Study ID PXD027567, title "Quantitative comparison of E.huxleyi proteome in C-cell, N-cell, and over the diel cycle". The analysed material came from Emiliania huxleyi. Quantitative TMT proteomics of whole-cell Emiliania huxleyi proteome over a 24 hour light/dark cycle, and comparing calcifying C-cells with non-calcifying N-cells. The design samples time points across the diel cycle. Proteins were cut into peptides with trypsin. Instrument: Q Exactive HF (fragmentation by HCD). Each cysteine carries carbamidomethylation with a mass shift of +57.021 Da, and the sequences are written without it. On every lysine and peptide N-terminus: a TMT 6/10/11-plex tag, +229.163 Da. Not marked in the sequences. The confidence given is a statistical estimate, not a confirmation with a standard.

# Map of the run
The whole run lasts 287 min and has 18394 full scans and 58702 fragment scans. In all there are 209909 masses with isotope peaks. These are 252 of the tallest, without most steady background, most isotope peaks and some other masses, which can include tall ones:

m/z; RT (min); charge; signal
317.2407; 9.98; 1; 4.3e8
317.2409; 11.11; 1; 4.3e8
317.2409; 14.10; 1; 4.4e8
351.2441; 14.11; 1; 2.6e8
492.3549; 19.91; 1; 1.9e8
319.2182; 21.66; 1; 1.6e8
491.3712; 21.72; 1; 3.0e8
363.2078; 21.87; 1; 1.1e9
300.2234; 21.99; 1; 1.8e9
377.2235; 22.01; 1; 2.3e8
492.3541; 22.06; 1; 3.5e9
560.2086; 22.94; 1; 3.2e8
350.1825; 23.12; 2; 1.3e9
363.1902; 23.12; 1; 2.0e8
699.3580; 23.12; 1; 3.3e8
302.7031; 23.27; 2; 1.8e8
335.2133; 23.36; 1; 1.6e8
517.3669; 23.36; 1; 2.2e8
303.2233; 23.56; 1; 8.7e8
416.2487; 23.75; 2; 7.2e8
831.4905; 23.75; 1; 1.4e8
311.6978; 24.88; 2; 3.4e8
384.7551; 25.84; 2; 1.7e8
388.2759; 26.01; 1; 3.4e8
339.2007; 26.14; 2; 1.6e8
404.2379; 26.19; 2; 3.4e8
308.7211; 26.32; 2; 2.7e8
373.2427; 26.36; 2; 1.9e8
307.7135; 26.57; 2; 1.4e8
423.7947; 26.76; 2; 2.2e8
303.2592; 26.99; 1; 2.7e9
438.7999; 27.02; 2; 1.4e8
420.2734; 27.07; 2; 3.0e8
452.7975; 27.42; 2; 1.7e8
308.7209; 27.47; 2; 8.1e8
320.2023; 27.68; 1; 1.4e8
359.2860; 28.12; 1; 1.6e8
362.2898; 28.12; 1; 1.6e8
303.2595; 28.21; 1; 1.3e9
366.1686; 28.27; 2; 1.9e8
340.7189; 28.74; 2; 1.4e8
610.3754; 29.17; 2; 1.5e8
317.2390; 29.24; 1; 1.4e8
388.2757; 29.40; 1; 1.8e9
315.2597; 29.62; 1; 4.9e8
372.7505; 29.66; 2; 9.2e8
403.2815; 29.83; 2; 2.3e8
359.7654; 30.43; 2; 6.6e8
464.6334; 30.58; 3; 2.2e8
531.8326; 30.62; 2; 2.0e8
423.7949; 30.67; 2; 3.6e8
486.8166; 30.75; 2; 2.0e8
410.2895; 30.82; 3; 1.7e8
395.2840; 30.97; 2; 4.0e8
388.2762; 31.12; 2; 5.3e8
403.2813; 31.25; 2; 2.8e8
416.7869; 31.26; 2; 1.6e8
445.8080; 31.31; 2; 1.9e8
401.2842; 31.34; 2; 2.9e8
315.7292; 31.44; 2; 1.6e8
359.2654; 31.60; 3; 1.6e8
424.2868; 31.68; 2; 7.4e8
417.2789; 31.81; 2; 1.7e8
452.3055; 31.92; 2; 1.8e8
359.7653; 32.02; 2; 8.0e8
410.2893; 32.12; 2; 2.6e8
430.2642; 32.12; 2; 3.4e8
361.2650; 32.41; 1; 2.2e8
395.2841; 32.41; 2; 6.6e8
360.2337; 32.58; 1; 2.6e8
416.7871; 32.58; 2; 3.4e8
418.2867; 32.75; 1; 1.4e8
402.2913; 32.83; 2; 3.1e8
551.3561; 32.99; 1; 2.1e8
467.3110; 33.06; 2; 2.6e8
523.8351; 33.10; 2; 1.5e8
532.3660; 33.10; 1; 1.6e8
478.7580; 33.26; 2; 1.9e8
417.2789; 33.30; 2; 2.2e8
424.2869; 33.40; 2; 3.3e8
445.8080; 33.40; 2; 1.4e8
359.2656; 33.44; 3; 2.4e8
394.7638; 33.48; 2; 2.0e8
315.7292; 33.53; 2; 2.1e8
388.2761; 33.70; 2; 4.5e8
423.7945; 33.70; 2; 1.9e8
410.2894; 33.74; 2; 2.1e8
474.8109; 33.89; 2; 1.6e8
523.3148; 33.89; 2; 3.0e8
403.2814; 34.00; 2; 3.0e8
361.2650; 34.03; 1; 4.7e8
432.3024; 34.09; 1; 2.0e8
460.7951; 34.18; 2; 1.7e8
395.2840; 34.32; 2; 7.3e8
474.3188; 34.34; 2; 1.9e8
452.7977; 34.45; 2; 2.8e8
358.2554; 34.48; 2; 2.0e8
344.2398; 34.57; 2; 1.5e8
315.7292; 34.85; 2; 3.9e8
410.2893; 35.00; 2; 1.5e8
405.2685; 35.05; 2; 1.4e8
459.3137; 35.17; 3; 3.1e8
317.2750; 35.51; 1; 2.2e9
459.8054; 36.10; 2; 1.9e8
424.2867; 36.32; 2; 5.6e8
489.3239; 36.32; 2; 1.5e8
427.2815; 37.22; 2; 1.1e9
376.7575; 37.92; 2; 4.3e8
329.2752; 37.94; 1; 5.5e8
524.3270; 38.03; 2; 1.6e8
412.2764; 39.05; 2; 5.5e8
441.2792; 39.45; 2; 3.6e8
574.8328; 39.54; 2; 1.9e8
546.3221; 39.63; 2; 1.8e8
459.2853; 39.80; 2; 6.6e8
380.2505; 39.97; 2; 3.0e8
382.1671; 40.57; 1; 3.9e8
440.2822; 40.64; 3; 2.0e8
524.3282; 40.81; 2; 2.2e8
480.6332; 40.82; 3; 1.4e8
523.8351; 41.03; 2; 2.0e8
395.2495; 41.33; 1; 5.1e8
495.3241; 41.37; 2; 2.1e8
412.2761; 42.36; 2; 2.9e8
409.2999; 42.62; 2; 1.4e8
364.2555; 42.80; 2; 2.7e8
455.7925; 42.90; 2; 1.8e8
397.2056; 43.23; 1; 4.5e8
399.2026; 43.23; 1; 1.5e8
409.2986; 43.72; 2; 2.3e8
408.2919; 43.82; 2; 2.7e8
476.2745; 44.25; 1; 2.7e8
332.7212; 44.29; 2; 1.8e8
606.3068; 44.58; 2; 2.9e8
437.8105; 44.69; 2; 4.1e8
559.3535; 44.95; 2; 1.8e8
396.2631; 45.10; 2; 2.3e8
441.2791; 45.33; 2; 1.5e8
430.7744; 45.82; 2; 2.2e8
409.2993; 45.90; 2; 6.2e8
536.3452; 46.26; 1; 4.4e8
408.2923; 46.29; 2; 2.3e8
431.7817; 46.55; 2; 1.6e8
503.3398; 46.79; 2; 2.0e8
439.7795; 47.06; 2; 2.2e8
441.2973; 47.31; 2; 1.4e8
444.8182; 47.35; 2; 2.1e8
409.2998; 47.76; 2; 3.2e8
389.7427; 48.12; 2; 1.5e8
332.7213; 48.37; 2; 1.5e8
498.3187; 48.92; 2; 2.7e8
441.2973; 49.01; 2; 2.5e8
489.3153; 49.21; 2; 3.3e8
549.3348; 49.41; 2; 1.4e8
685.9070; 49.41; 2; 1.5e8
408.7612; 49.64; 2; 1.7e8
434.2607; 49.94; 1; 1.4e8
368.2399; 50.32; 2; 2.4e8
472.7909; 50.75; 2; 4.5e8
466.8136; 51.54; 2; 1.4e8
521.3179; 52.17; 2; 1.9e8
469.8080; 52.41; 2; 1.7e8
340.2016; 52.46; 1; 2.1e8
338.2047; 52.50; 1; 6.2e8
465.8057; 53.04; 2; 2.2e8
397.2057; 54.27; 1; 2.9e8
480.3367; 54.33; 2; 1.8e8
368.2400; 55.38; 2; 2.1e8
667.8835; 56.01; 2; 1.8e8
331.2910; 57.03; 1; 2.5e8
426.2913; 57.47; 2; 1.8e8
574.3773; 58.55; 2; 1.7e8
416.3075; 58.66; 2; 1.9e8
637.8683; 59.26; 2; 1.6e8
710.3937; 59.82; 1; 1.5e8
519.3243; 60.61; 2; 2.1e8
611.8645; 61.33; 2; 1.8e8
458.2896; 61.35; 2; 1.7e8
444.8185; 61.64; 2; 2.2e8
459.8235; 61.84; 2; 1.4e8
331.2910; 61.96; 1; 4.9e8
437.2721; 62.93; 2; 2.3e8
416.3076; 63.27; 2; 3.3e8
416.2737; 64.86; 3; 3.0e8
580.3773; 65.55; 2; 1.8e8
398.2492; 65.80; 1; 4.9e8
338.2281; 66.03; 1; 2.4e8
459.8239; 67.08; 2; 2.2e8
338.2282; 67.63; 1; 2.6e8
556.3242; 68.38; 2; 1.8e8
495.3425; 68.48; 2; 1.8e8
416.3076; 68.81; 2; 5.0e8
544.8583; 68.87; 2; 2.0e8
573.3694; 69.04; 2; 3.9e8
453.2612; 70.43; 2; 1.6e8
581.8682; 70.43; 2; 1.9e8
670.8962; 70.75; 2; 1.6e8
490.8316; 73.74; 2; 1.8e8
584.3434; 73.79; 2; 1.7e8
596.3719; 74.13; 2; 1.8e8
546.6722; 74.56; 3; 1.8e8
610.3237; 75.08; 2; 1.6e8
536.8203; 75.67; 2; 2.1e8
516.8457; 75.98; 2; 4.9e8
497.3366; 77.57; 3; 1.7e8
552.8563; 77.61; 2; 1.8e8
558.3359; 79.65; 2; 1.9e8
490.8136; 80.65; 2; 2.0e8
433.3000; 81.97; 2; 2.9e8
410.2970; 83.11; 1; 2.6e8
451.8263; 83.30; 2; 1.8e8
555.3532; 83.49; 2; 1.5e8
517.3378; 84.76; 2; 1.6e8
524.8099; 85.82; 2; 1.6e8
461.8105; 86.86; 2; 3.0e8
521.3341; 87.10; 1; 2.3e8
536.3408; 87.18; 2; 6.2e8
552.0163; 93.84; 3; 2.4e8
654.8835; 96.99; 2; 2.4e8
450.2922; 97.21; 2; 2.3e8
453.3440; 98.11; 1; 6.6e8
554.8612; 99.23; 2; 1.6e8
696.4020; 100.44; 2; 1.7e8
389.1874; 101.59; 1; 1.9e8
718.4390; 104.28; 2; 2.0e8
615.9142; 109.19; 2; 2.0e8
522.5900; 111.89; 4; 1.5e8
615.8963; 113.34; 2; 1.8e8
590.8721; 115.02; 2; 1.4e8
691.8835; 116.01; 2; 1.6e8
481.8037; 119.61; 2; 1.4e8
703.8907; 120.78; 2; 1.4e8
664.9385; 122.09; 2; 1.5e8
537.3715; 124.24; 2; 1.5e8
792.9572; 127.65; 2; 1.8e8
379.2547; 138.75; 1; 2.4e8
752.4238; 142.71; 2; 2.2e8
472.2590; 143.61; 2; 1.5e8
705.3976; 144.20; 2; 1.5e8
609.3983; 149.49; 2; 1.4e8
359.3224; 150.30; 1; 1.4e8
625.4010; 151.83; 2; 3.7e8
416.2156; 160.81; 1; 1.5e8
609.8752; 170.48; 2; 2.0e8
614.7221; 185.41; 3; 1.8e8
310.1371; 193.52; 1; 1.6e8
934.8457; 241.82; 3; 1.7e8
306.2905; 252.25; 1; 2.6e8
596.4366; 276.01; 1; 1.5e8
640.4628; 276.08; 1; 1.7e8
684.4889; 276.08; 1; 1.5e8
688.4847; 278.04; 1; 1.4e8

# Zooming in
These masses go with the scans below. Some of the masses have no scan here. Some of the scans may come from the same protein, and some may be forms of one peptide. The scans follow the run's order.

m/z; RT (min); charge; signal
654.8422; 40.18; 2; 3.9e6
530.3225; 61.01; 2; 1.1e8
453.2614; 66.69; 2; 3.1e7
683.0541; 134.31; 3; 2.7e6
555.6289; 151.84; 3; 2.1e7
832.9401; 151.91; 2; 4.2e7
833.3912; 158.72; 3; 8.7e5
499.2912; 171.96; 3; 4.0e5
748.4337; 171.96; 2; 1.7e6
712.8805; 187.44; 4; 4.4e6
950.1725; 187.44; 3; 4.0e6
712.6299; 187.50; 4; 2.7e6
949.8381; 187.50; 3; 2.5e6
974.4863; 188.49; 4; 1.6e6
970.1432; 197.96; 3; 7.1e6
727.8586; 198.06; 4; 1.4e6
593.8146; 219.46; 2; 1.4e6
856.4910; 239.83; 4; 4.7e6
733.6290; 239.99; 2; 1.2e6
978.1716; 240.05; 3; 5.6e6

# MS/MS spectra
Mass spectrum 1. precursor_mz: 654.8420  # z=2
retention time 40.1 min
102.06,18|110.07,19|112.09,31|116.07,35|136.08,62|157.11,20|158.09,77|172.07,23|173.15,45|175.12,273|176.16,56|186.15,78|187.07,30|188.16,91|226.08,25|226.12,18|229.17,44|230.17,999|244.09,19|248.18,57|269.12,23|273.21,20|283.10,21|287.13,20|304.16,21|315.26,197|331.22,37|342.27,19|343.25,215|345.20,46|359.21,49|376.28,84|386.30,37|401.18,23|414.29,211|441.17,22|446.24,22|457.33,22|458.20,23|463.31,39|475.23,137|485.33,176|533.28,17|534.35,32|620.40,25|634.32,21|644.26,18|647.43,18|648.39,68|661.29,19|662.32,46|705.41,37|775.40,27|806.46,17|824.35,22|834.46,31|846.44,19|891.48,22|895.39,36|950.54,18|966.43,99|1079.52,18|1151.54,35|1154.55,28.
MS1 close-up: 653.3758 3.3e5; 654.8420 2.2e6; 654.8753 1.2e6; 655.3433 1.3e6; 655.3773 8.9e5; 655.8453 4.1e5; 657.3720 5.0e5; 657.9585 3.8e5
Fragment assignments: 175.12 = y(1); 304.16 = y(2); 475.23 = y(4); 661.29 = y(6); 824.35 = y(7); 895.39 = y(8); 966.43 = y(9); 343.25 = b(1); 414.29 = b(2); 485.33 = b(3); 648.39 = b(4); 705.41 = b(5); 834.46 = b(6); 891.48 = b(7); 157.11 = y(1)-H2O; 158.09 = y(1)-NH3; 287.13 = y(2)-NH3; 401.18 = y(3)-NH3; 458.20 = y(4)-NH3; 644.26 = y(6)-NH3; 315.26 = a(1); 386.30 = a(2); 457.33 = a(3); 620.40 = a(4); 806.46 = a(6); 172.07 = int GN; 187.07 = int GE; 226.08 = int NE-H2O; 244.09 = int NE; 102.06 = E immonium; 112.09 = R-NH3 immonium; 136.08 = Y immonium; 230.17 = intact tag
Possible sequences: {"IAAYGEGNER": "secure, 99%"}

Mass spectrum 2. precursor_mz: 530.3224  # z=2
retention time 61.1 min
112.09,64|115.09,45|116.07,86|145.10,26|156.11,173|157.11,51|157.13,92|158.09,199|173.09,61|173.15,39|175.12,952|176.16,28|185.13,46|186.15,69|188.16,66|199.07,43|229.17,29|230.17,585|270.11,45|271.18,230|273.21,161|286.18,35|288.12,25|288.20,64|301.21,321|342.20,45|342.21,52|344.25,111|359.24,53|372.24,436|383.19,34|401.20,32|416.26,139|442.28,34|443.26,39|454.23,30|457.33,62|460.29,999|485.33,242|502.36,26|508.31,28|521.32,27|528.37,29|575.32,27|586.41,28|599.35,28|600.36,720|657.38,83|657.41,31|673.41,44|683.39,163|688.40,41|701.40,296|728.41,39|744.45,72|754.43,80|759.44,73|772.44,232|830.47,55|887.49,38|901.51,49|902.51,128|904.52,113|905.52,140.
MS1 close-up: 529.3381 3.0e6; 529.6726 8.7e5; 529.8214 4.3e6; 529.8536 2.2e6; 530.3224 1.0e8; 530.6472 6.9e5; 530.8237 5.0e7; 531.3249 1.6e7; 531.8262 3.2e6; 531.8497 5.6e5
Fragment assignments: 175.12 = y(1); 288.20 = y(2); 359.24 = y(3); 460.29 = y(4); 575.32 = y(5); 688.40 = y(6); 759.44 = y(7); 301.21 = b(1); 372.24 = b(2); 485.33 = b(3); 600.36 = b(4); 701.40 = b(5); 772.44 = b(6); 157.11 = y(1)-H2O; 158.09 = y(1)-NH3; 271.18 = y(2)-NH3; 342.21 = y(3)-NH3; 442.28 = y(4)-H2O; 443.26 = y(4)-NH3; 683.39 = b(5)-H2O; 754.43 = b(6)-H2O; 273.21 = a(1); 344.25 = a(2); 457.33 = a(3); 673.41 = a(5); 744.45 = a(6); 521.32 = precursor-H2O^2+; 145.10 = int TA-CO; 157.13 = int AI-CO; 173.09 = int TA; 185.13 = int AI; 270.11 = int DTA-H2O; 286.18 = int TAI; 288.12 = int DTA; 401.20 = int AIDT; 112.09 = R-NH3 immonium; 230.17 = intact tag
Possible sequences: {"AAIDTAIR": "secure, 99%"}

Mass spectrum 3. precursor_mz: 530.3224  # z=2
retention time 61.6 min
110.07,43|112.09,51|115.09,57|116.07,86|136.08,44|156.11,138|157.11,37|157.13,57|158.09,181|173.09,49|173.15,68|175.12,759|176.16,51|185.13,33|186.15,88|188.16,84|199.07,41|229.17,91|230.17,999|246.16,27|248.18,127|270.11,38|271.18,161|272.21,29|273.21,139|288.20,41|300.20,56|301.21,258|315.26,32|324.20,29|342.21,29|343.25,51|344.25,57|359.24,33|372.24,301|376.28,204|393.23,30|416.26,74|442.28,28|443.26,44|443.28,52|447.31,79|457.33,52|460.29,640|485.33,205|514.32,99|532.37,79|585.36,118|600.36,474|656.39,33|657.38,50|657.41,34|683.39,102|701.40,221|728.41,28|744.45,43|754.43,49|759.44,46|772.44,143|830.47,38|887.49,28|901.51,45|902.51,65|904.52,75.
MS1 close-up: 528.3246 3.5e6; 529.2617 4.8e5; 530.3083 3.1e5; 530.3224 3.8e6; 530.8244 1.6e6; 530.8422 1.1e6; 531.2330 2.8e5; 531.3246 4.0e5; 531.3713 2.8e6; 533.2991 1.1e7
Same precursor as scan 2. Recurring here: scan 2's b(4), b(5), b(6), y(1), y(2), y(3), y(4) and y(7).
Fragment assignments: 175.12 = y(1); 288.20 = y(2); 359.24 = y(3); 460.29 = y(4); 759.44 = y(7); 301.21 = b(1); 372.24 = b(2); 485.33 = b(3); 600.36 = b(4); 701.40 = b(5); 772.44 = b(6); 157.11 = y(1)-H2O; 158.09 = y(1)-NH3; 271.18 = y(2)-NH3; 342.21 = y(3)-NH3; 442.28 = y(4)-H2O; 443.26 = y(4)-NH3; 683.39 = b(5)-H2O; 754.43 = b(6)-H2O; 273.21 = a(1); 344.25 = a(2); 457.33 = a(3); 744.45 = a(6); 157.13 = int AI-CO; 173.09 = int TA; 185.13 = int AI; 112.09 = R-NH3 immonium; 230.17 = intact tag
Possible sequences: {"AAIDTAIR": "secure, 99%"}

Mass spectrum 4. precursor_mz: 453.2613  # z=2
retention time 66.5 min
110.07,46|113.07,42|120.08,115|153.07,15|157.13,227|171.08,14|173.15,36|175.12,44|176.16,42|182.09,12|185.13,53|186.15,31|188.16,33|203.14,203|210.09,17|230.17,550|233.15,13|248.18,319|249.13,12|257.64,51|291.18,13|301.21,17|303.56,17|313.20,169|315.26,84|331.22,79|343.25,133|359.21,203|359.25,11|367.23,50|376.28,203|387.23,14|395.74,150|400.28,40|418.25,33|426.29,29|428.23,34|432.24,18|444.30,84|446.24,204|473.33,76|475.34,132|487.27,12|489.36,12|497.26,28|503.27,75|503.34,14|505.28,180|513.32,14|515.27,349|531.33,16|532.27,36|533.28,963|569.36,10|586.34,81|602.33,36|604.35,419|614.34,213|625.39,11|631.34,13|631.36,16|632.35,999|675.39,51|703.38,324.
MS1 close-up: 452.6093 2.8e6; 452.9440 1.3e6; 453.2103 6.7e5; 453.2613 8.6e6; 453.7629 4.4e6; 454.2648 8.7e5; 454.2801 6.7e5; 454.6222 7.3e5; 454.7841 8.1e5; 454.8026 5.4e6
Fragment assignments: 203.14 = y(2); 359.21 = b(1); 446.24 = b(2); 533.28 = b(3); 632.35 = b(4); 703.38 = b(5); 185.13 = y(2)-H2O; 428.23 = b(2)-H2O; 515.27 = b(3)-H2O; 614.34 = b(4)-H2O; 331.22 = a(1); 418.25 = a(2); 505.28 = a(3); 604.35 = a(4); 675.39 = a(5); 230.17 = intact tag
Possible sequences: {"ESSVALA": "uncertain, 55%"}

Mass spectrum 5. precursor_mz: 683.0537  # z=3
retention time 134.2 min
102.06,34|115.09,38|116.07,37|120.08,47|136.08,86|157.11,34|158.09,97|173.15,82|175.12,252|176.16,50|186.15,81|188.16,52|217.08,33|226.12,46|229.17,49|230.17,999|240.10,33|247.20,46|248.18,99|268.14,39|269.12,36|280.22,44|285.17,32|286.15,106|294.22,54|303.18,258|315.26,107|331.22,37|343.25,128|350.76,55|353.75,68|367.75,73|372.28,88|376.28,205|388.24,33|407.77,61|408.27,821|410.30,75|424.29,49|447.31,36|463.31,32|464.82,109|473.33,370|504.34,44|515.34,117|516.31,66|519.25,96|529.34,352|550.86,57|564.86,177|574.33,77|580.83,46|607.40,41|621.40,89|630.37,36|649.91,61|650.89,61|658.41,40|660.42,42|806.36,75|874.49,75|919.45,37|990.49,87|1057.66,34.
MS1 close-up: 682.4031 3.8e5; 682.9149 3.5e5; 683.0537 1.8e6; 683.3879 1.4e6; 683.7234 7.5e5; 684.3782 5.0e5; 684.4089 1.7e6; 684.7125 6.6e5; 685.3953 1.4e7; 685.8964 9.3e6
Fragment assignments: 175.12 = y(1); 303.18 = y(2); 519.25 = y(4); 806.36 = y(7); 919.45 = y(8); 990.49 = y(9); 343.25 = b(1); 350.76 = b(2)^2+; 408.27 = b(3)^2+; 464.82 = b(4)^2+; 1057.66 = b(5); 529.34 = b(5)^2+; 564.86 = b(6)^2+; 621.40 = b(7)^2+; 649.91 = b(8)^2+; 157.11 = y(1)-H2O; 158.09 = y(1)-NH3; 285.17 = y(2)-H2O; 286.15 = y(2)-NH3; 315.26 = a(1); 217.08 = int ES; 102.06 = E immonium; 230.17 = intact tag
Possible sequences: {"IKDLEALGTESEQR": "secure, 99%"}

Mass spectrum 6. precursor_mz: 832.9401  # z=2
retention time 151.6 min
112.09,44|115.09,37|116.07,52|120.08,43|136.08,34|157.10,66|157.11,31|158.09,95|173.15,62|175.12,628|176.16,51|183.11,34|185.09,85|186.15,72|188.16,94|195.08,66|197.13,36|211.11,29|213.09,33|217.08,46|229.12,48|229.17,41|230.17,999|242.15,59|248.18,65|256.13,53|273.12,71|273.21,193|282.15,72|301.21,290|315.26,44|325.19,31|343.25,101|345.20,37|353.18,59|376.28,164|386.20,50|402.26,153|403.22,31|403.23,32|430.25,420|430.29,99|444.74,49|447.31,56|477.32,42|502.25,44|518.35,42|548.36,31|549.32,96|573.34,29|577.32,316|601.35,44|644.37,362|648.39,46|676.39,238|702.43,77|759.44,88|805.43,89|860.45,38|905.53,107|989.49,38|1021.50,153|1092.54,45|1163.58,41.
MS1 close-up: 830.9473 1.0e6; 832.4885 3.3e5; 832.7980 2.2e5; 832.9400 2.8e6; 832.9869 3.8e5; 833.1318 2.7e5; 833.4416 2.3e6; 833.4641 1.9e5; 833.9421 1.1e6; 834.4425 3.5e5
Fragment assignments: 175.12 = y(1); 403.23 = y(3); 573.34 = y(5); 644.37 = y(6); 860.45 = y(8); 989.49 = y(9); 301.21 = b(1); 430.25 = b(2); 577.32 = b(3); 676.39 = b(4); 805.43 = b(5); 1021.50 = b(7); 1092.54 = b(8); 1163.58 = b(9); 157.11 = y(1)-H2O; 158.09 = y(1)-NH3; 273.12 = y(2)-NH3; 386.20 = y(3)-NH3; 273.21 = a(1); 402.26 = a(2); 549.32 = a(3); 648.39 = a(4); 211.11 = int VE-H2O; 217.08 = int TD; 229.12 = int VE; 242.15 = int AAV; 112.09 = R-NH3 immonium; 120.08 = F immonium; 230.17 = intact tag
Possible sequences: {"AEFVETDAAVLDR": "secure, 99%"}

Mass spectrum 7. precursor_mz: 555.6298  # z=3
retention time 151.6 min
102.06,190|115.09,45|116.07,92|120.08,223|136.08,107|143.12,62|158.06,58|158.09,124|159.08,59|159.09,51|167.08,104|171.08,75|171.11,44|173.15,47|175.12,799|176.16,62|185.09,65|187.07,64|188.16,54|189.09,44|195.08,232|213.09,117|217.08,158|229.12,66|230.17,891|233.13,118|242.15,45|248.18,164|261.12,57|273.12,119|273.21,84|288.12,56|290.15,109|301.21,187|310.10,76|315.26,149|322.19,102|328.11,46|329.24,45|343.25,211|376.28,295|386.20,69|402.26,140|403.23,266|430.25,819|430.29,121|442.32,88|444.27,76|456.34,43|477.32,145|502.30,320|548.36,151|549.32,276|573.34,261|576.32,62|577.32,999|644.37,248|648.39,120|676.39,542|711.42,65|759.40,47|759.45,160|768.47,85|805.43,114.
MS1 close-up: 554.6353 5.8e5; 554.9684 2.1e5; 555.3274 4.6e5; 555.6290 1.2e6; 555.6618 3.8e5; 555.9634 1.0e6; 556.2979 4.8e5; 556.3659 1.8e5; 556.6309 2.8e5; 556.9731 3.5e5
Same neutral mass as scan 6, at another charge and at about the same time. The peaks in common include that scan's b(2), b(3), b(4), b(5), y(1), y(3), y(5) and y(6).
Fragment assignments: 175.12 = y(1); 290.15 = y(2); 403.23 = y(3); 502.30 = y(4); 573.34 = y(5); 644.37 = y(6); 759.40 = y(7); 301.21 = b(1); 430.25 = b(2); 577.32 = b(3); 676.39 = b(4); 805.43 = b(5); 158.09 = y(1)-NH3; 273.12 = y(2)-NH3; 386.20 = y(3)-NH3; 273.21 = a(1); 402.26 = a(2); 549.32 = a(3); 648.39 = a(4); 143.12 = int AV-CO; 159.08 = int DA-CO; 171.11 = int AV; 187.07 = int DA; 189.09 = int TD-CO; 217.08 = int TD; 229.12 = int VE; 242.15 = int AAV; 288.12 = int TDA; 102.06 = E immonium; 120.08 = F immonium; 230.17 = intact tag
Possible sequences: {"AEFVETDAAVLDR": "secure, 99%"}

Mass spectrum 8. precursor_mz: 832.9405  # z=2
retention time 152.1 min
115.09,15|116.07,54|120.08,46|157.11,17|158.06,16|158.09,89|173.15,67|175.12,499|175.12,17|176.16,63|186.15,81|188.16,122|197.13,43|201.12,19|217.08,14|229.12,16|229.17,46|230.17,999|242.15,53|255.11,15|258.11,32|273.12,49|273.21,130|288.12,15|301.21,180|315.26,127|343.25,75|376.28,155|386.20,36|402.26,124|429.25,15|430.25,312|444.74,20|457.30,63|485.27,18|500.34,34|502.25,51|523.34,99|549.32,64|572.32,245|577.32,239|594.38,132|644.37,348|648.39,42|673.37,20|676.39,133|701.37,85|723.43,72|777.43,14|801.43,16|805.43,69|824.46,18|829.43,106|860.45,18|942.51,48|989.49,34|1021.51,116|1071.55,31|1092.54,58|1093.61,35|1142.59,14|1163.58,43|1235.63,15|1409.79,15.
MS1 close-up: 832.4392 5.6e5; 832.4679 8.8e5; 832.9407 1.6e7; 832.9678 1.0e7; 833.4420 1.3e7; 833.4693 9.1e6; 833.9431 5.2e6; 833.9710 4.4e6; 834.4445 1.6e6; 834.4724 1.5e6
Same precursor as scan 6. Recurring here: that scan's b(5), b(7), b(8), b(9), y(1), y(6), y(8) and y(9).
Fragment assignments: 175.12 = y(1); 644.37 = y(6); 860.45 = y(8); 989.49 = y(9); 1235.63 = y(11); 301.21 = b(1); 430.25 = b(2); 577.32 = b(3); 676.39 = b(4); 805.43 = b(5); 1021.51 = b(7); 1092.54 = b(8); 1163.58 = b(9); 157.11 = y(1)-H2O; 158.09 = y(1)-NH3; 273.12 = y(2)-NH3; 386.20 = y(3)-NH3; 485.27 = y(4)-NH3; 273.21 = a(1); 402.26 = a(2); 549.32 = a(3); 648.39 = a(4); 777.43 = a(5); 201.12 = int VE-CO; 217.08 = int TD; 229.12 = int VE; 242.15 = int AAV; 258.11 = int DAA; 288.12 = int TDA; 120.08 = F immonium; 230.17 = intact tag
Possible sequences: {"AEFVETDAAVLDR": "secure, 99%"}

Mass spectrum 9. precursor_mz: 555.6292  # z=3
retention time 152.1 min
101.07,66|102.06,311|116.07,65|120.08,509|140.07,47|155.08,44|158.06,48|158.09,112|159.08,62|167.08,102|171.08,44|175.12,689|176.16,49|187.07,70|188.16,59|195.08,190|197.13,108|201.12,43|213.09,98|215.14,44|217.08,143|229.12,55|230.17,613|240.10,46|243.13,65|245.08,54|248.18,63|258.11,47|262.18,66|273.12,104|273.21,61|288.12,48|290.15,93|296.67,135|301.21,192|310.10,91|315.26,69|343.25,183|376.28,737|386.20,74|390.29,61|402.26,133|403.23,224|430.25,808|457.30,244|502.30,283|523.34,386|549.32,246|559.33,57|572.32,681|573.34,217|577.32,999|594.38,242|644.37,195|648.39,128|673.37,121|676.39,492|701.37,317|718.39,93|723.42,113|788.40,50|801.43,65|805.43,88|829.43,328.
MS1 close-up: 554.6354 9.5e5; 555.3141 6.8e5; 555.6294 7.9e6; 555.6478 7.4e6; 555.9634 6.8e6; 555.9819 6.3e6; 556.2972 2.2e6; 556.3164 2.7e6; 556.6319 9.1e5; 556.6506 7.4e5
The same neutral mass as scan 6, in a different charge state. Recurring here: scan 6's b(2), b(3), b(4), b(5), y(1), y(3), y(5) and y(6).
Fragment assignments: 175.12 = y(1); 290.15 = y(2); 403.23 = y(3); 502.30 = y(4); 573.34 = y(5); 644.37 = y(6); 301.21 = b(1); 430.25 = b(2); 577.32 = b(3); 676.39 = b(4); 805.43 = b(5); 158.09 = y(1)-NH3; 273.12 = y(2)-NH3; 386.20 = y(3)-NH3; 273.21 = a(1); 402.26 = a(2); 549.32 = a(3); 648.39 = a(4); 159.08 = int DA-CO; 187.07 = int DA; 201.12 = int VE-CO; 217.08 = int TD; 229.12 = int VE; 258.11 = int DAA; 288.12 = int TDA; 102.06 = E immonium; 120.08 = F immonium; 230.17 = intact tag
Possible sequences: {"AEFVETDAAVLDR": "secure, 99%"}

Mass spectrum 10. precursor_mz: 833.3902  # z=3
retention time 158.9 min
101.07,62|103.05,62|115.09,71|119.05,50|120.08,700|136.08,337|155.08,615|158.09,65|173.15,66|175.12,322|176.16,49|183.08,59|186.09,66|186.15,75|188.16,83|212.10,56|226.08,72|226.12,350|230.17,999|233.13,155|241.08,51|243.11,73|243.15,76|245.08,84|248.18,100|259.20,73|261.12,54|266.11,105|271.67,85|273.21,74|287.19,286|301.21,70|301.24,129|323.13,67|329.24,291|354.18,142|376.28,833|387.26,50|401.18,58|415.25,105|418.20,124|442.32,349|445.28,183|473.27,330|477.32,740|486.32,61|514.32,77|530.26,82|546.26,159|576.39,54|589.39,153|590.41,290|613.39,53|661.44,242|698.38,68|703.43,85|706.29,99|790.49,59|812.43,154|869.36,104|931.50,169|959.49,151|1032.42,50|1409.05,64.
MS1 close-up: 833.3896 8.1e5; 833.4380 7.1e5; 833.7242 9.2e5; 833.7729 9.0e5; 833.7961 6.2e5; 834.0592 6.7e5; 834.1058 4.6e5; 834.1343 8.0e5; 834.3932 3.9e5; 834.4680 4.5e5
Fragment assignments: 175.12 = y(1); 418.20 = y(4); 546.26 = y(6); 706.29 = y(7); 869.36 = y(8); 1032.42 = y(9); 287.19 = b(1); 473.27 = b(2); 698.38 = b(4); 812.43 = b(6); 959.49 = b(7); 158.09 = y(1)-NH3; 401.18 = y(4)-NH3; 259.20 = a(1); 445.28 = a(2); 931.50 = a(7); 186.09 = int GAG; 226.12 = int PGA; 243.11 = int QGG; 354.18 = int PGAQ; 101.07 = Q immonium; 120.08 = F immonium; 136.08 = Y immonium; 230.17 = intact tag
Possible sequences: {"GWPQGGFPGAQGPYYCGAGADR": "secure, 99%"}

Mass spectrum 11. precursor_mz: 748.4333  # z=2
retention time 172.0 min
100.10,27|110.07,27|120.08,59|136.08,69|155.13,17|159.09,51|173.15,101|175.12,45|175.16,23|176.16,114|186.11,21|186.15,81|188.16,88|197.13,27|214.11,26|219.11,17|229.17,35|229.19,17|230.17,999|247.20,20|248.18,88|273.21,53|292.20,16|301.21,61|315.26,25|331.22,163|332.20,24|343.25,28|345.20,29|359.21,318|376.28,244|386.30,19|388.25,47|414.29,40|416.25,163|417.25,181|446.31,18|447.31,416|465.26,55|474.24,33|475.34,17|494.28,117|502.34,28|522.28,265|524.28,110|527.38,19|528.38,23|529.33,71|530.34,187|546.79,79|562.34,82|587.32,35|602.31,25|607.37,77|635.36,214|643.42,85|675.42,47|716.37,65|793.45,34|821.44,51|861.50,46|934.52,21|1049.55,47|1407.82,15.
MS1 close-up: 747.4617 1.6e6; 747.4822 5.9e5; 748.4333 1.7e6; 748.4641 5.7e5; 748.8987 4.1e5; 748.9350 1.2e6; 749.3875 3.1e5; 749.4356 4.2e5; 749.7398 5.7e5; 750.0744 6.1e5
Fragment assignments: 376.28 = y(1); 447.31 = y(2); 562.34 = y(3); 675.42 = y(4); 861.50 = y(5); 359.21 = b(1); 522.28 = b(2); 635.36 = b(3); 821.44 = b(4); 934.52 = b(5); 1049.55 = b(6); 331.22 = a(1); 494.28 = a(2); 607.37 = a(3); 793.45 = a(4); 136.08 = Y immonium; 159.09 = W immonium; 230.17 = intact tag
Possible sequences: {"EYLWIDAK": "secure, 99%"}

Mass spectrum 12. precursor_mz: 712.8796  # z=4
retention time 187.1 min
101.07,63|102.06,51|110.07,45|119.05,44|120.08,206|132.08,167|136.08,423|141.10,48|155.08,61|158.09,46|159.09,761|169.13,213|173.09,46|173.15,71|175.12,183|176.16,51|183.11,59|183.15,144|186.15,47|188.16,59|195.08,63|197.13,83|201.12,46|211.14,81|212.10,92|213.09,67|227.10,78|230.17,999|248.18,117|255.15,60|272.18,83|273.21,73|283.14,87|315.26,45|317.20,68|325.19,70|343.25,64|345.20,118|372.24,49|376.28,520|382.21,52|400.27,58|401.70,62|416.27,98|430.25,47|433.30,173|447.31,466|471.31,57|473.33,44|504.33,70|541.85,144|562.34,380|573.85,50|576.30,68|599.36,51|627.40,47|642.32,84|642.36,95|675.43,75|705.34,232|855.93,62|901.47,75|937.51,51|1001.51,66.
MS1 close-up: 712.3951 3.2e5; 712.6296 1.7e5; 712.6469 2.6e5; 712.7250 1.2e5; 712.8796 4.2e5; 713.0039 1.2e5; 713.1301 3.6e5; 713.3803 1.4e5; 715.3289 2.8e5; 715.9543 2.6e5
Fragment assignments: 376.28 = y(1); 447.31 = y(2); 562.34 = y(3); 675.43 = y(4); 1001.51 = b(6); 642.32 = b(9)^2+; 855.93 = b(13)^2+; 937.51 = b(6)-CH4SO; 283.14 = int PGQ; 325.19 = int NLP; 382.21 = int PGQV; 101.07 = Q immonium; 102.06 = E immonium; 110.07 = H immonium; 136.08 = Y immonium; 159.09 = W immonium; 230.17 = intact tag
Possible sequences: {"YM(ox)NLPHPGQVQAEYLWIDAK as its M+1 isotope": "favoured, 80%"}

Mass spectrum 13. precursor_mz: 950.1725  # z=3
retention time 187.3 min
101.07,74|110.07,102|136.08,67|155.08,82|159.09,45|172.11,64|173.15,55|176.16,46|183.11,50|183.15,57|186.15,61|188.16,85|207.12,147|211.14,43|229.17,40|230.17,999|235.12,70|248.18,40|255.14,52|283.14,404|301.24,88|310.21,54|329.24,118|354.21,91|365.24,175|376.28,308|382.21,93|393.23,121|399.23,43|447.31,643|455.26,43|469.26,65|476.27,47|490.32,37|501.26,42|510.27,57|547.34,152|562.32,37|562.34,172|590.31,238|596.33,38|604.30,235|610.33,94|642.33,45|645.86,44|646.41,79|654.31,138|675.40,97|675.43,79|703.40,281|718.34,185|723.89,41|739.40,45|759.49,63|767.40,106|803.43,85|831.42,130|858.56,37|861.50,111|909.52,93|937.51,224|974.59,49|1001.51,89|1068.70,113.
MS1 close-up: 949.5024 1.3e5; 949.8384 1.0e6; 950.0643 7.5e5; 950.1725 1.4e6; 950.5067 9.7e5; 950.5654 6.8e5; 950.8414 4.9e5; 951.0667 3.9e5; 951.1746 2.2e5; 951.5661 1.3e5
Fragment assignments: 376.28 = y(1); 447.31 = y(2); 562.34 = y(3); 675.43 = y(4); 861.50 = y(5); 974.59 = y(6); 393.23 = b(1); 654.31 = b(3); 767.40 = b(4); 1001.51 = b(6); 501.26 = b(6)^2+; 642.33 = b(9)^2+; 476.27 = b(2)-CH4SO; 590.31 = b(3)-CH4SO; 703.40 = b(4)-CH4SO; 937.51 = b(6)-CH4SO; 365.24 = a(1); 739.40 = a(4); 283.14 = int PGQ; 382.21 = int PGQV; 510.27 = int PGQVQ; 101.07 = Q immonium; 110.07 = H immonium; 136.08 = Y immonium; 159.09 = W immonium; 230.17 = intact tag
Possible sequences: {"YM(ox)NLPHPGQVQAEYLWIDAK as its M+1 isotope": "secure, 99%"}

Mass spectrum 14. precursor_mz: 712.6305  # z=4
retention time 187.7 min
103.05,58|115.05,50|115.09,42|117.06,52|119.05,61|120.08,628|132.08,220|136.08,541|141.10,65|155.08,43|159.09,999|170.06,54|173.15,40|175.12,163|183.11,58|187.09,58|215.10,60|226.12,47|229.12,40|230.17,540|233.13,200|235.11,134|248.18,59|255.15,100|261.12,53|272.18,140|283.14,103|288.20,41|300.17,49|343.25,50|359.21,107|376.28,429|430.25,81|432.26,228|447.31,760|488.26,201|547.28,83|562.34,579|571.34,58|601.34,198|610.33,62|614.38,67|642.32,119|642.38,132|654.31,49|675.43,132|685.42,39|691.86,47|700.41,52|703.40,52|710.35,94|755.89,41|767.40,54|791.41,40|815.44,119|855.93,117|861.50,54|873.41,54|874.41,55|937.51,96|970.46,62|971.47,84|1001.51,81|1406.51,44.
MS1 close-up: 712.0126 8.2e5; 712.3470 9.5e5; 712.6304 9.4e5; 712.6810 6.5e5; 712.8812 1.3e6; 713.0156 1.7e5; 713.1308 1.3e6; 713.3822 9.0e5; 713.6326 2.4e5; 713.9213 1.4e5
Against scan 11, this peptide measures about 1351.64 Da heavier. Shared peaks include scan 11's y(1), y(2), y(3), y(4) and y(5).
Fragment assignments: 376.28 = y(1); 447.31 = y(2); 562.34 = y(3); 675.43 = y(4); 861.50 = y(5); 654.31 = b(3); 767.40 = b(4); 1001.51 = b(6); 642.32 = b(9)^2+; 691.86 = b(10)^2+; 755.89 = b(11)^2+; 791.41 = b(12)^2+; 855.93 = b(13)^2+; 703.40 = b(4)-CH4SO; 937.51 = b(6)-CH4SO; 155.08 = int PG; 229.12 = int ID; 272.18 = int LW-CO; 283.14 = int PGQ; 300.17 = int LW; 136.08 = Y immonium; 159.09 = W immonium; 230.17 = intact tag
Possible sequences: {"YM(ox)NLPHPGQVQAEYLWIDAK": "secure, 99%"}

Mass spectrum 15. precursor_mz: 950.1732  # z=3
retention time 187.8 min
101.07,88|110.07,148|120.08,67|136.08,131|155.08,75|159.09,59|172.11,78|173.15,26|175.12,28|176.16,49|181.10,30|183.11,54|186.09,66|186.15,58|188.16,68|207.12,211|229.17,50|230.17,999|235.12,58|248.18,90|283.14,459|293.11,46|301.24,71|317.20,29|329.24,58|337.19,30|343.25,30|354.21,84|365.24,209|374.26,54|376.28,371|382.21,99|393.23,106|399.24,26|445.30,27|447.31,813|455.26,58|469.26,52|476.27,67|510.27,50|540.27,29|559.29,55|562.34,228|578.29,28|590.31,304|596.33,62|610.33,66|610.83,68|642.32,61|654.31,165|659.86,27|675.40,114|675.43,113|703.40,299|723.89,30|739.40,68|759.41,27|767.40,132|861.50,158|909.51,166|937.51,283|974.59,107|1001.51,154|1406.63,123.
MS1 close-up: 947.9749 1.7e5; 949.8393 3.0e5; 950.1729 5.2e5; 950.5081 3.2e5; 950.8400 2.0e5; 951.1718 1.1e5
Fragment assignments: 376.28 = y(1); 447.31 = y(2); 562.34 = y(3); 675.43 = y(4); 861.50 = y(5); 974.59 = y(6); 393.23 = b(1); 540.27 = b(2); 654.31 = b(3); 767.40 = b(4); 1001.51 = b(6); 578.29 = b(8)^2+; 642.32 = b(9)^2+; 476.27 = b(2)-CH4SO; 590.31 = b(3)-CH4SO; 703.40 = b(4)-CH4SO; 937.51 = b(6)-CH4SO; 365.24 = a(1); 739.40 = a(4); 283.14 = int PGQ; 382.21 = int PGQV; 510.27 = int PGQVQ; 101.07 = Q immonium; 110.07 = H immonium; 136.08 = Y immonium; 159.09 = W immonium; 230.17 = intact tag
Possible sequences: {"YM(ox)NLPHPGQVQAEYLWIDAK as its M+1 isotope": "secure, 99%"}

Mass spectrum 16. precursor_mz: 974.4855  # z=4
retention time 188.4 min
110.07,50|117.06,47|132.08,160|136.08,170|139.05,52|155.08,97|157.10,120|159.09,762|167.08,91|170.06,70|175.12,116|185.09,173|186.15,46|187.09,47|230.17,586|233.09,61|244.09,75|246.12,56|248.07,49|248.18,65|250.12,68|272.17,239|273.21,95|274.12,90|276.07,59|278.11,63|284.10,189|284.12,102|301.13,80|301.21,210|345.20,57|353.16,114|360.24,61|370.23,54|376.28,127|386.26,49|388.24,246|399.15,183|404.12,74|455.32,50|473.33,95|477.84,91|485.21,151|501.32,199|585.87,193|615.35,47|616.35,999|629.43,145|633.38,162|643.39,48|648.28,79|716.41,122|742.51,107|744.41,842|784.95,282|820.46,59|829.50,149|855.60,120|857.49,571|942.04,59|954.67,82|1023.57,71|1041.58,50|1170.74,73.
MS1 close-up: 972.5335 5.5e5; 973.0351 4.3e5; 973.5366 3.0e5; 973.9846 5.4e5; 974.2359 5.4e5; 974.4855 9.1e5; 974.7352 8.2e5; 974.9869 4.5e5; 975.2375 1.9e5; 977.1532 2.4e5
Fragment assignments: 175.12 = y(1); 272.17 = y(2); 629.43 = y(3); 742.51 = y(4); 855.60 = y(5); 954.67 = y(6); 477.84 = y(6)^2+; 1170.74 = y(8); 585.87 = y(8)^2+; 643.39 = y(9)^2+; 784.95 = y(12)^2+; 820.46 = y(13)^2+; 301.21 = b(1); 388.24 = b(2); 501.32 = b(3); 616.35 = b(4); 744.41 = b(5); 857.49 = b(6); 1041.58 = b(8); 370.23 = b(2)-H2O; 1023.57 = b(8)-H2O; 273.21 = a(1); 360.24 = a(2); 473.33 = a(3); 716.41 = a(5); 829.50 = a(6); 155.08 = int PG; 157.10 = int PS-CO; 167.08 = int PS-H2O; 185.09 = int PS; 244.09 = int DQ; 246.12 = int SW-CO; 248.07 = int SC; 250.12 = int NY-CO; 274.12 = int SW; 276.07 = int CD; 278.11 = int NY; 284.12 = int PGE; 301.13 = int WN; 399.15 = int PGED; 404.12 = int CDQ; 455.32 = int KP; 485.21 = int PSWN; 648.28 = int PSWNY; 136.08 = Y immonium; 159.09 = W immonium; 230.17 = intact tag
Possible sequences: {"ASLDQLPSWNYDGSSCDQAPGEDSEVIIKPR as its M+2 isotope": "secure, 98%"}

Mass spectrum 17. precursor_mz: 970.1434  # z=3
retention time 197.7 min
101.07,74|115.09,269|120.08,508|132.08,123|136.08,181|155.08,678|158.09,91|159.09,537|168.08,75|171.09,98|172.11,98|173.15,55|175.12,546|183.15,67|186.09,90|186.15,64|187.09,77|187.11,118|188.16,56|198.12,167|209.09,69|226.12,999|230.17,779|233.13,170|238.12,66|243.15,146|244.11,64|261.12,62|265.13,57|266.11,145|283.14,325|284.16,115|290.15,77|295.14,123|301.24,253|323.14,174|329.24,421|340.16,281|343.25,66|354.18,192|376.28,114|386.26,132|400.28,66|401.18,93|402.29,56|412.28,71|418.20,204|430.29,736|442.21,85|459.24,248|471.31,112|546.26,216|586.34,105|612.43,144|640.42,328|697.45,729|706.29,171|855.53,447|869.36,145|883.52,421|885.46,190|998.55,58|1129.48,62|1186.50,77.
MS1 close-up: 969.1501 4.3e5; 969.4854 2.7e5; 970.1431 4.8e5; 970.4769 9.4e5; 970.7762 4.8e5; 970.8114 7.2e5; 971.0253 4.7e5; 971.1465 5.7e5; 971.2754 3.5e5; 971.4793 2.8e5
Compared with scan 10, this peptide measures about 410.26 Da heavier. Recurring here: scan 10's y(1), y(4), y(6), y(7) and y(8). Shifted by that mass: that scan's b(1) to 697.45 (b(5) here), b(2) to 883.52 (b(6) here).
Fragment assignments: 175.12 = y(1); 290.15 = y(2); 418.20 = y(4); 546.26 = y(6); 706.29 = y(7); 869.36 = y(8); 1129.48 = y(10); 1186.50 = y(11); 329.24 = b(1); 430.29 = b(2); 640.42 = b(4); 697.45 = b(5); 883.52 = b(6); 158.09 = y(1)-NH3; 401.18 = y(4)-NH3; 412.28 = b(2)-H2O; 301.24 = a(1); 402.29 = a(2); 612.43 = a(4); 855.53 = a(6); 155.08 = int PG; 186.09 = int QG; 198.12 = int PQ-CO; 226.12 = int PQ; 233.13 = int PY-CO; 244.11 = int GW; 261.12 = int PY; 283.14 = int PQG; 340.16 = int PQGG; 354.18 = int PGAQ; 101.07 = Q immonium; 120.08 = F immonium; 136.08 = Y immonium; 159.09 = W immonium; 230.17 = intact tag
Possible sequences: {"VTPLGWPQGGFPGAQGPYYCGAGADR": "secure, 99%"}

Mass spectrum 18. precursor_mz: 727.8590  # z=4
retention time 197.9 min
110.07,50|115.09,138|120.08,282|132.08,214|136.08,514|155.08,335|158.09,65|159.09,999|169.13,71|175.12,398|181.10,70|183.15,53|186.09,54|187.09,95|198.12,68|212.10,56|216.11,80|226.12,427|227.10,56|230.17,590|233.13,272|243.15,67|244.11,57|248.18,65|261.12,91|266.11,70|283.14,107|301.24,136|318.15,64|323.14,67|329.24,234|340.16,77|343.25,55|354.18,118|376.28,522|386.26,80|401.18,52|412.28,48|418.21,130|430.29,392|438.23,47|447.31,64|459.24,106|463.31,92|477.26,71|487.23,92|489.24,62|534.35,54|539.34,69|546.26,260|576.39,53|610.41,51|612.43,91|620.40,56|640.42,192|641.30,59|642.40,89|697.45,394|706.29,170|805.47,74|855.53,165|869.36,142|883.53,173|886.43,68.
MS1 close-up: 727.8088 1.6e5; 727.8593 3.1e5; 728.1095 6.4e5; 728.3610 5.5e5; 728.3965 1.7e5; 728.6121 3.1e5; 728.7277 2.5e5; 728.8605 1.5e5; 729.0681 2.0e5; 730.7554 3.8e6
The same neutral mass as scan 17, in a different charge state and at about the same time. Recurring here: that scan's b(4), b(5), b(6), y(1), y(4), y(6), y(7) and y(8).
Fragment assignments: 175.12 = y(1); 181.10 = y(3)^2+; 418.21 = y(4); 489.24 = y(5); 546.26 = y(6); 706.29 = y(7); 869.36 = y(8); 329.24 = b(1); 430.29 = b(2); 640.42 = b(4); 697.45 = b(5); 883.53 = b(6); 158.09 = y(1)-NH3; 401.18 = y(4)-NH3; 412.28 = b(2)-H2O; 301.24 = a(1); 612.43 = a(4); 855.53 = a(6); 155.08 = int PG; 186.09 = int QG; 198.12 = int PQ-CO; 216.11 = int GW-CO; 226.12 = int PQ; 233.13 = int PY-CO; 244.11 = int GW; 261.12 = int PY; 283.14 = int PQG; 318.15 = int GPY; 340.16 = int PQGG; 354.18 = int PGAQ; 487.23 = int PQGGF; 120.08 = F immonium; 136.08 = Y immonium; 159.09 = W immonium; 230.17 = intact tag
Possible sequences: {"VTPLGWPQGGFPGAQGPYYCGAGADR": "probable, 90%"}

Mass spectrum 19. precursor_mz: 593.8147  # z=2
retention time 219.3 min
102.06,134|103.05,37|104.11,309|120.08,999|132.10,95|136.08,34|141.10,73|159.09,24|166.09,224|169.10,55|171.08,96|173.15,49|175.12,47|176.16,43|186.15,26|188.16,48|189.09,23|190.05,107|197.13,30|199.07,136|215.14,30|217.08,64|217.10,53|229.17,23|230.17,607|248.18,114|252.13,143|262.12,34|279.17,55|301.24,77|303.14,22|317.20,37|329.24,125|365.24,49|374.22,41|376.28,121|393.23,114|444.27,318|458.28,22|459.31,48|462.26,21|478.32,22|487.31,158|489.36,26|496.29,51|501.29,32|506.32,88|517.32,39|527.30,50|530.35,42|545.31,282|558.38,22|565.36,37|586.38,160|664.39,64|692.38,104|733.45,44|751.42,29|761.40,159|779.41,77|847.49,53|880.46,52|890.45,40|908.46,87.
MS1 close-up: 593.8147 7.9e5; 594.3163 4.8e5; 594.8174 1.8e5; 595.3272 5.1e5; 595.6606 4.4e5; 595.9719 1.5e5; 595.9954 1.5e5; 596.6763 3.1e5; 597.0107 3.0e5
Fragment assignments: 166.09 = y(1); 279.17 = y(2); 329.24 = b(1); 444.27 = b(2); 545.31 = b(3); 692.38 = b(4); 779.41 = b(5); 908.46 = b(6); 527.30 = b(3)-H2O; 761.40 = b(5)-H2O; 890.45 = b(6)-H2O; 301.24 = a(1); 517.32 = a(3); 664.39 = a(4); 751.42 = a(5); 880.46 = a(6); 189.09 = int DT-CO; 199.07 = int DT-H2O; 217.08 = int DT; 102.06 = E immonium; 120.08 = F immonium; 230.17 = intact tag
Possible sequences: {"VDTFSEIF": "secure, 99%"}

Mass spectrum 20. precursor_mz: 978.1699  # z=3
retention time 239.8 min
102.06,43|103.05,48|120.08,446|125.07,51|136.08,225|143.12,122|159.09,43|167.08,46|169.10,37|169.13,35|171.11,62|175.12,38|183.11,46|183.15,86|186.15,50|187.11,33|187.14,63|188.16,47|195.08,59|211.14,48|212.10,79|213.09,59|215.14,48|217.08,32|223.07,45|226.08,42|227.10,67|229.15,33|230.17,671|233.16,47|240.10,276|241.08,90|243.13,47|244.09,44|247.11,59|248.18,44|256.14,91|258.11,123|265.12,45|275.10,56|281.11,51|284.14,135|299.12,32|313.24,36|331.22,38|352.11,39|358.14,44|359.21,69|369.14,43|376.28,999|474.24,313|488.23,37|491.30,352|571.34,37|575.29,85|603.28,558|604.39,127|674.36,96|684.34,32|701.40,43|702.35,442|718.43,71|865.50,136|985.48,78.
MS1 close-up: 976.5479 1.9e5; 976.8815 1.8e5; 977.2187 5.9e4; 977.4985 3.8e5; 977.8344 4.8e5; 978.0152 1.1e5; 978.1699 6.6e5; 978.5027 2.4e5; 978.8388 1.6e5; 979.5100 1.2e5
Fragment assignments: 376.28 = y(1); 491.30 = y(2); 604.39 = y(3); 718.43 = y(4); 865.50 = y(5); 359.21 = b(1); 474.24 = b(2); 603.28 = b(3); 702.35 = b(4); 985.48 = b(6); 701.40 = y(4)-NH3; 684.34 = b(4)-H2O; 331.22 = a(1); 575.29 = a(3); 674.36 = a(4); 143.12 = int GI-CO; 171.11 = int GI; 187.14 = int TL-CO; 215.14 = int TL; 240.10 = int EQ-H2O; 243.13 = int IE; 247.11 = int YT-H2O; 256.14 = int PW-CO; 258.11 = int EQ; 265.12 = int YT; 284.14 = int PW; 488.23 = int PWFG; 102.06 = E immonium; 120.08 = F immonium; 136.08 = Y immonium; 159.09 = W immonium; 230.17 = intact tag
Possible sequences: {"EDEVPWFGIEQEYTLFNLDK as its M+2 isotope": "secure, 98%"}

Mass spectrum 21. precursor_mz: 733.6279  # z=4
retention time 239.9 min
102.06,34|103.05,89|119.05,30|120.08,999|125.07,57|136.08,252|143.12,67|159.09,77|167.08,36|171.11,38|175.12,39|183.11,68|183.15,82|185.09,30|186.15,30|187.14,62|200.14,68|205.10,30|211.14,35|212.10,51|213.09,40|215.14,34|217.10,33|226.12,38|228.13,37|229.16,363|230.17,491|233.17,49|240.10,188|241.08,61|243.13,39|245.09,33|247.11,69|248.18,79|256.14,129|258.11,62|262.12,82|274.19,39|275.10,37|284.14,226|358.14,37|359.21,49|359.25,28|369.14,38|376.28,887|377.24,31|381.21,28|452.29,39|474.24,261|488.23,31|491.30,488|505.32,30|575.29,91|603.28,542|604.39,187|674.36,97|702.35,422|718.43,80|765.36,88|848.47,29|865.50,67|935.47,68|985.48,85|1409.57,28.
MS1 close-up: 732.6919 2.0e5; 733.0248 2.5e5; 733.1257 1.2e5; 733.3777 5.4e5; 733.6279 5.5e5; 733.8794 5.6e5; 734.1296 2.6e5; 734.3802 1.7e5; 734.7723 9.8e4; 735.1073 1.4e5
Fragment assignments: 376.28 = y(1); 491.30 = y(2); 604.39 = y(3); 718.43 = y(4); 865.50 = y(5); 359.21 = b(1); 474.24 = b(2); 603.28 = b(3); 702.35 = b(4); 985.48 = b(6); 359.25 = y(1)-NH3; 848.47 = y(5)-NH3; 575.29 = a(3); 674.36 = a(4); 143.12 = int GI-CO; 171.11 = int GI; 187.14 = int TL-CO; 200.14 = int NL-CO; 205.10 = int FG; 215.14 = int TL; 228.13 = int NL; 240.10 = int EQ-H2O; 243.13 = int IE; 256.14 = int PW-CO; 258.11 = int EQ; 262.12 = int FN; 284.14 = int PW; 488.23 = int PWFG; 102.06 = E immonium; 120.08 = F immonium; 136.08 = Y immonium; 159.09 = W immonium; 230.17 = intact tag
Possible sequences: {"EDEVPWFGIEQEYTLFNLDK as its M+1 isotope": "probable, 95%"}

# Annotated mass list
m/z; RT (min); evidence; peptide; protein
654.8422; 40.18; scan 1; IAAYGEGNER; GLN4
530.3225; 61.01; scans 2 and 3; AAIDTAIR; a variant or close relative of GLN4
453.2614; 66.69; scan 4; ESSVALA (uncertain); GLN4, if the peptide is right
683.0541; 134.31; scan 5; IKDLEALGTESEQR; EF-hand domain-containing protein (R1EY99)
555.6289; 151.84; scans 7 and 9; AEFVETDAAVLDR; GLN4
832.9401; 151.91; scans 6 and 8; AEFVETDAAVLDR; GLN4
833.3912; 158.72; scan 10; GWPQGGFPGAQGPYYCGAGADR; GLN4
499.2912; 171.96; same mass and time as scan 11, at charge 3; EYLWIDAK; GLN4
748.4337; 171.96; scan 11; EYLWIDAK; GLN4
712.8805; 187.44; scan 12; YM(ox)NLPHPGQVQAEYLWIDAK as its M+1 isotope (uncertain); GLN4, if the peptide is right
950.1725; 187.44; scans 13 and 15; YM(ox)NLPHPGQVQAEYLWIDAK as its M+1 isotope; GLN4
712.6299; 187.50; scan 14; YM(ox)NLPHPGQVQAEYLWIDAK; GLN4
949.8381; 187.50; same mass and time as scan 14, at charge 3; YM(ox)NLPHPGQVQAEYLWIDAK; GLN4
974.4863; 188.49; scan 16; ASLDQLPSWNYDGSSCDQAPGEDSEVIIKPR as its M+2 isotope; GLN4
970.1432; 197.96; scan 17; VTPLGWPQGGFPGAQGPYYCGAGADR; GLN4
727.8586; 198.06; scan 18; VTPLGWPQGGFPGAQGPYYCGAGADR; GLN4
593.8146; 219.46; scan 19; VDTFSEIF; EF-hand domain-containing protein (R1EY99)
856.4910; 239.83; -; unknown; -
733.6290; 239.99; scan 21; EDEVPWFGIEQEYTLFNLDK as its M+1 isotope; GLN4
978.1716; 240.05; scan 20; EDEVPWFGIEQEYTLFNLDK as its M+2 isotope; GLN4

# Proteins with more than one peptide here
- Scans 1, 2, 3, 6, 7, 8, 9, 10, 11, 13, 14, 15, 16, 17, 18, 20 and 21: 9 peptides of Glutamine synthetase (GLN4, R1DWQ0) or of its close relatives. Scans 4 and 12 may belong here too.
- Scans 5 and 19: 2 peptides of EF-hand domain-containing protein (EMIHUDRAFT_457104, R1EY99). These scans cover residues 96-109 and 142-149 of its 505 residues.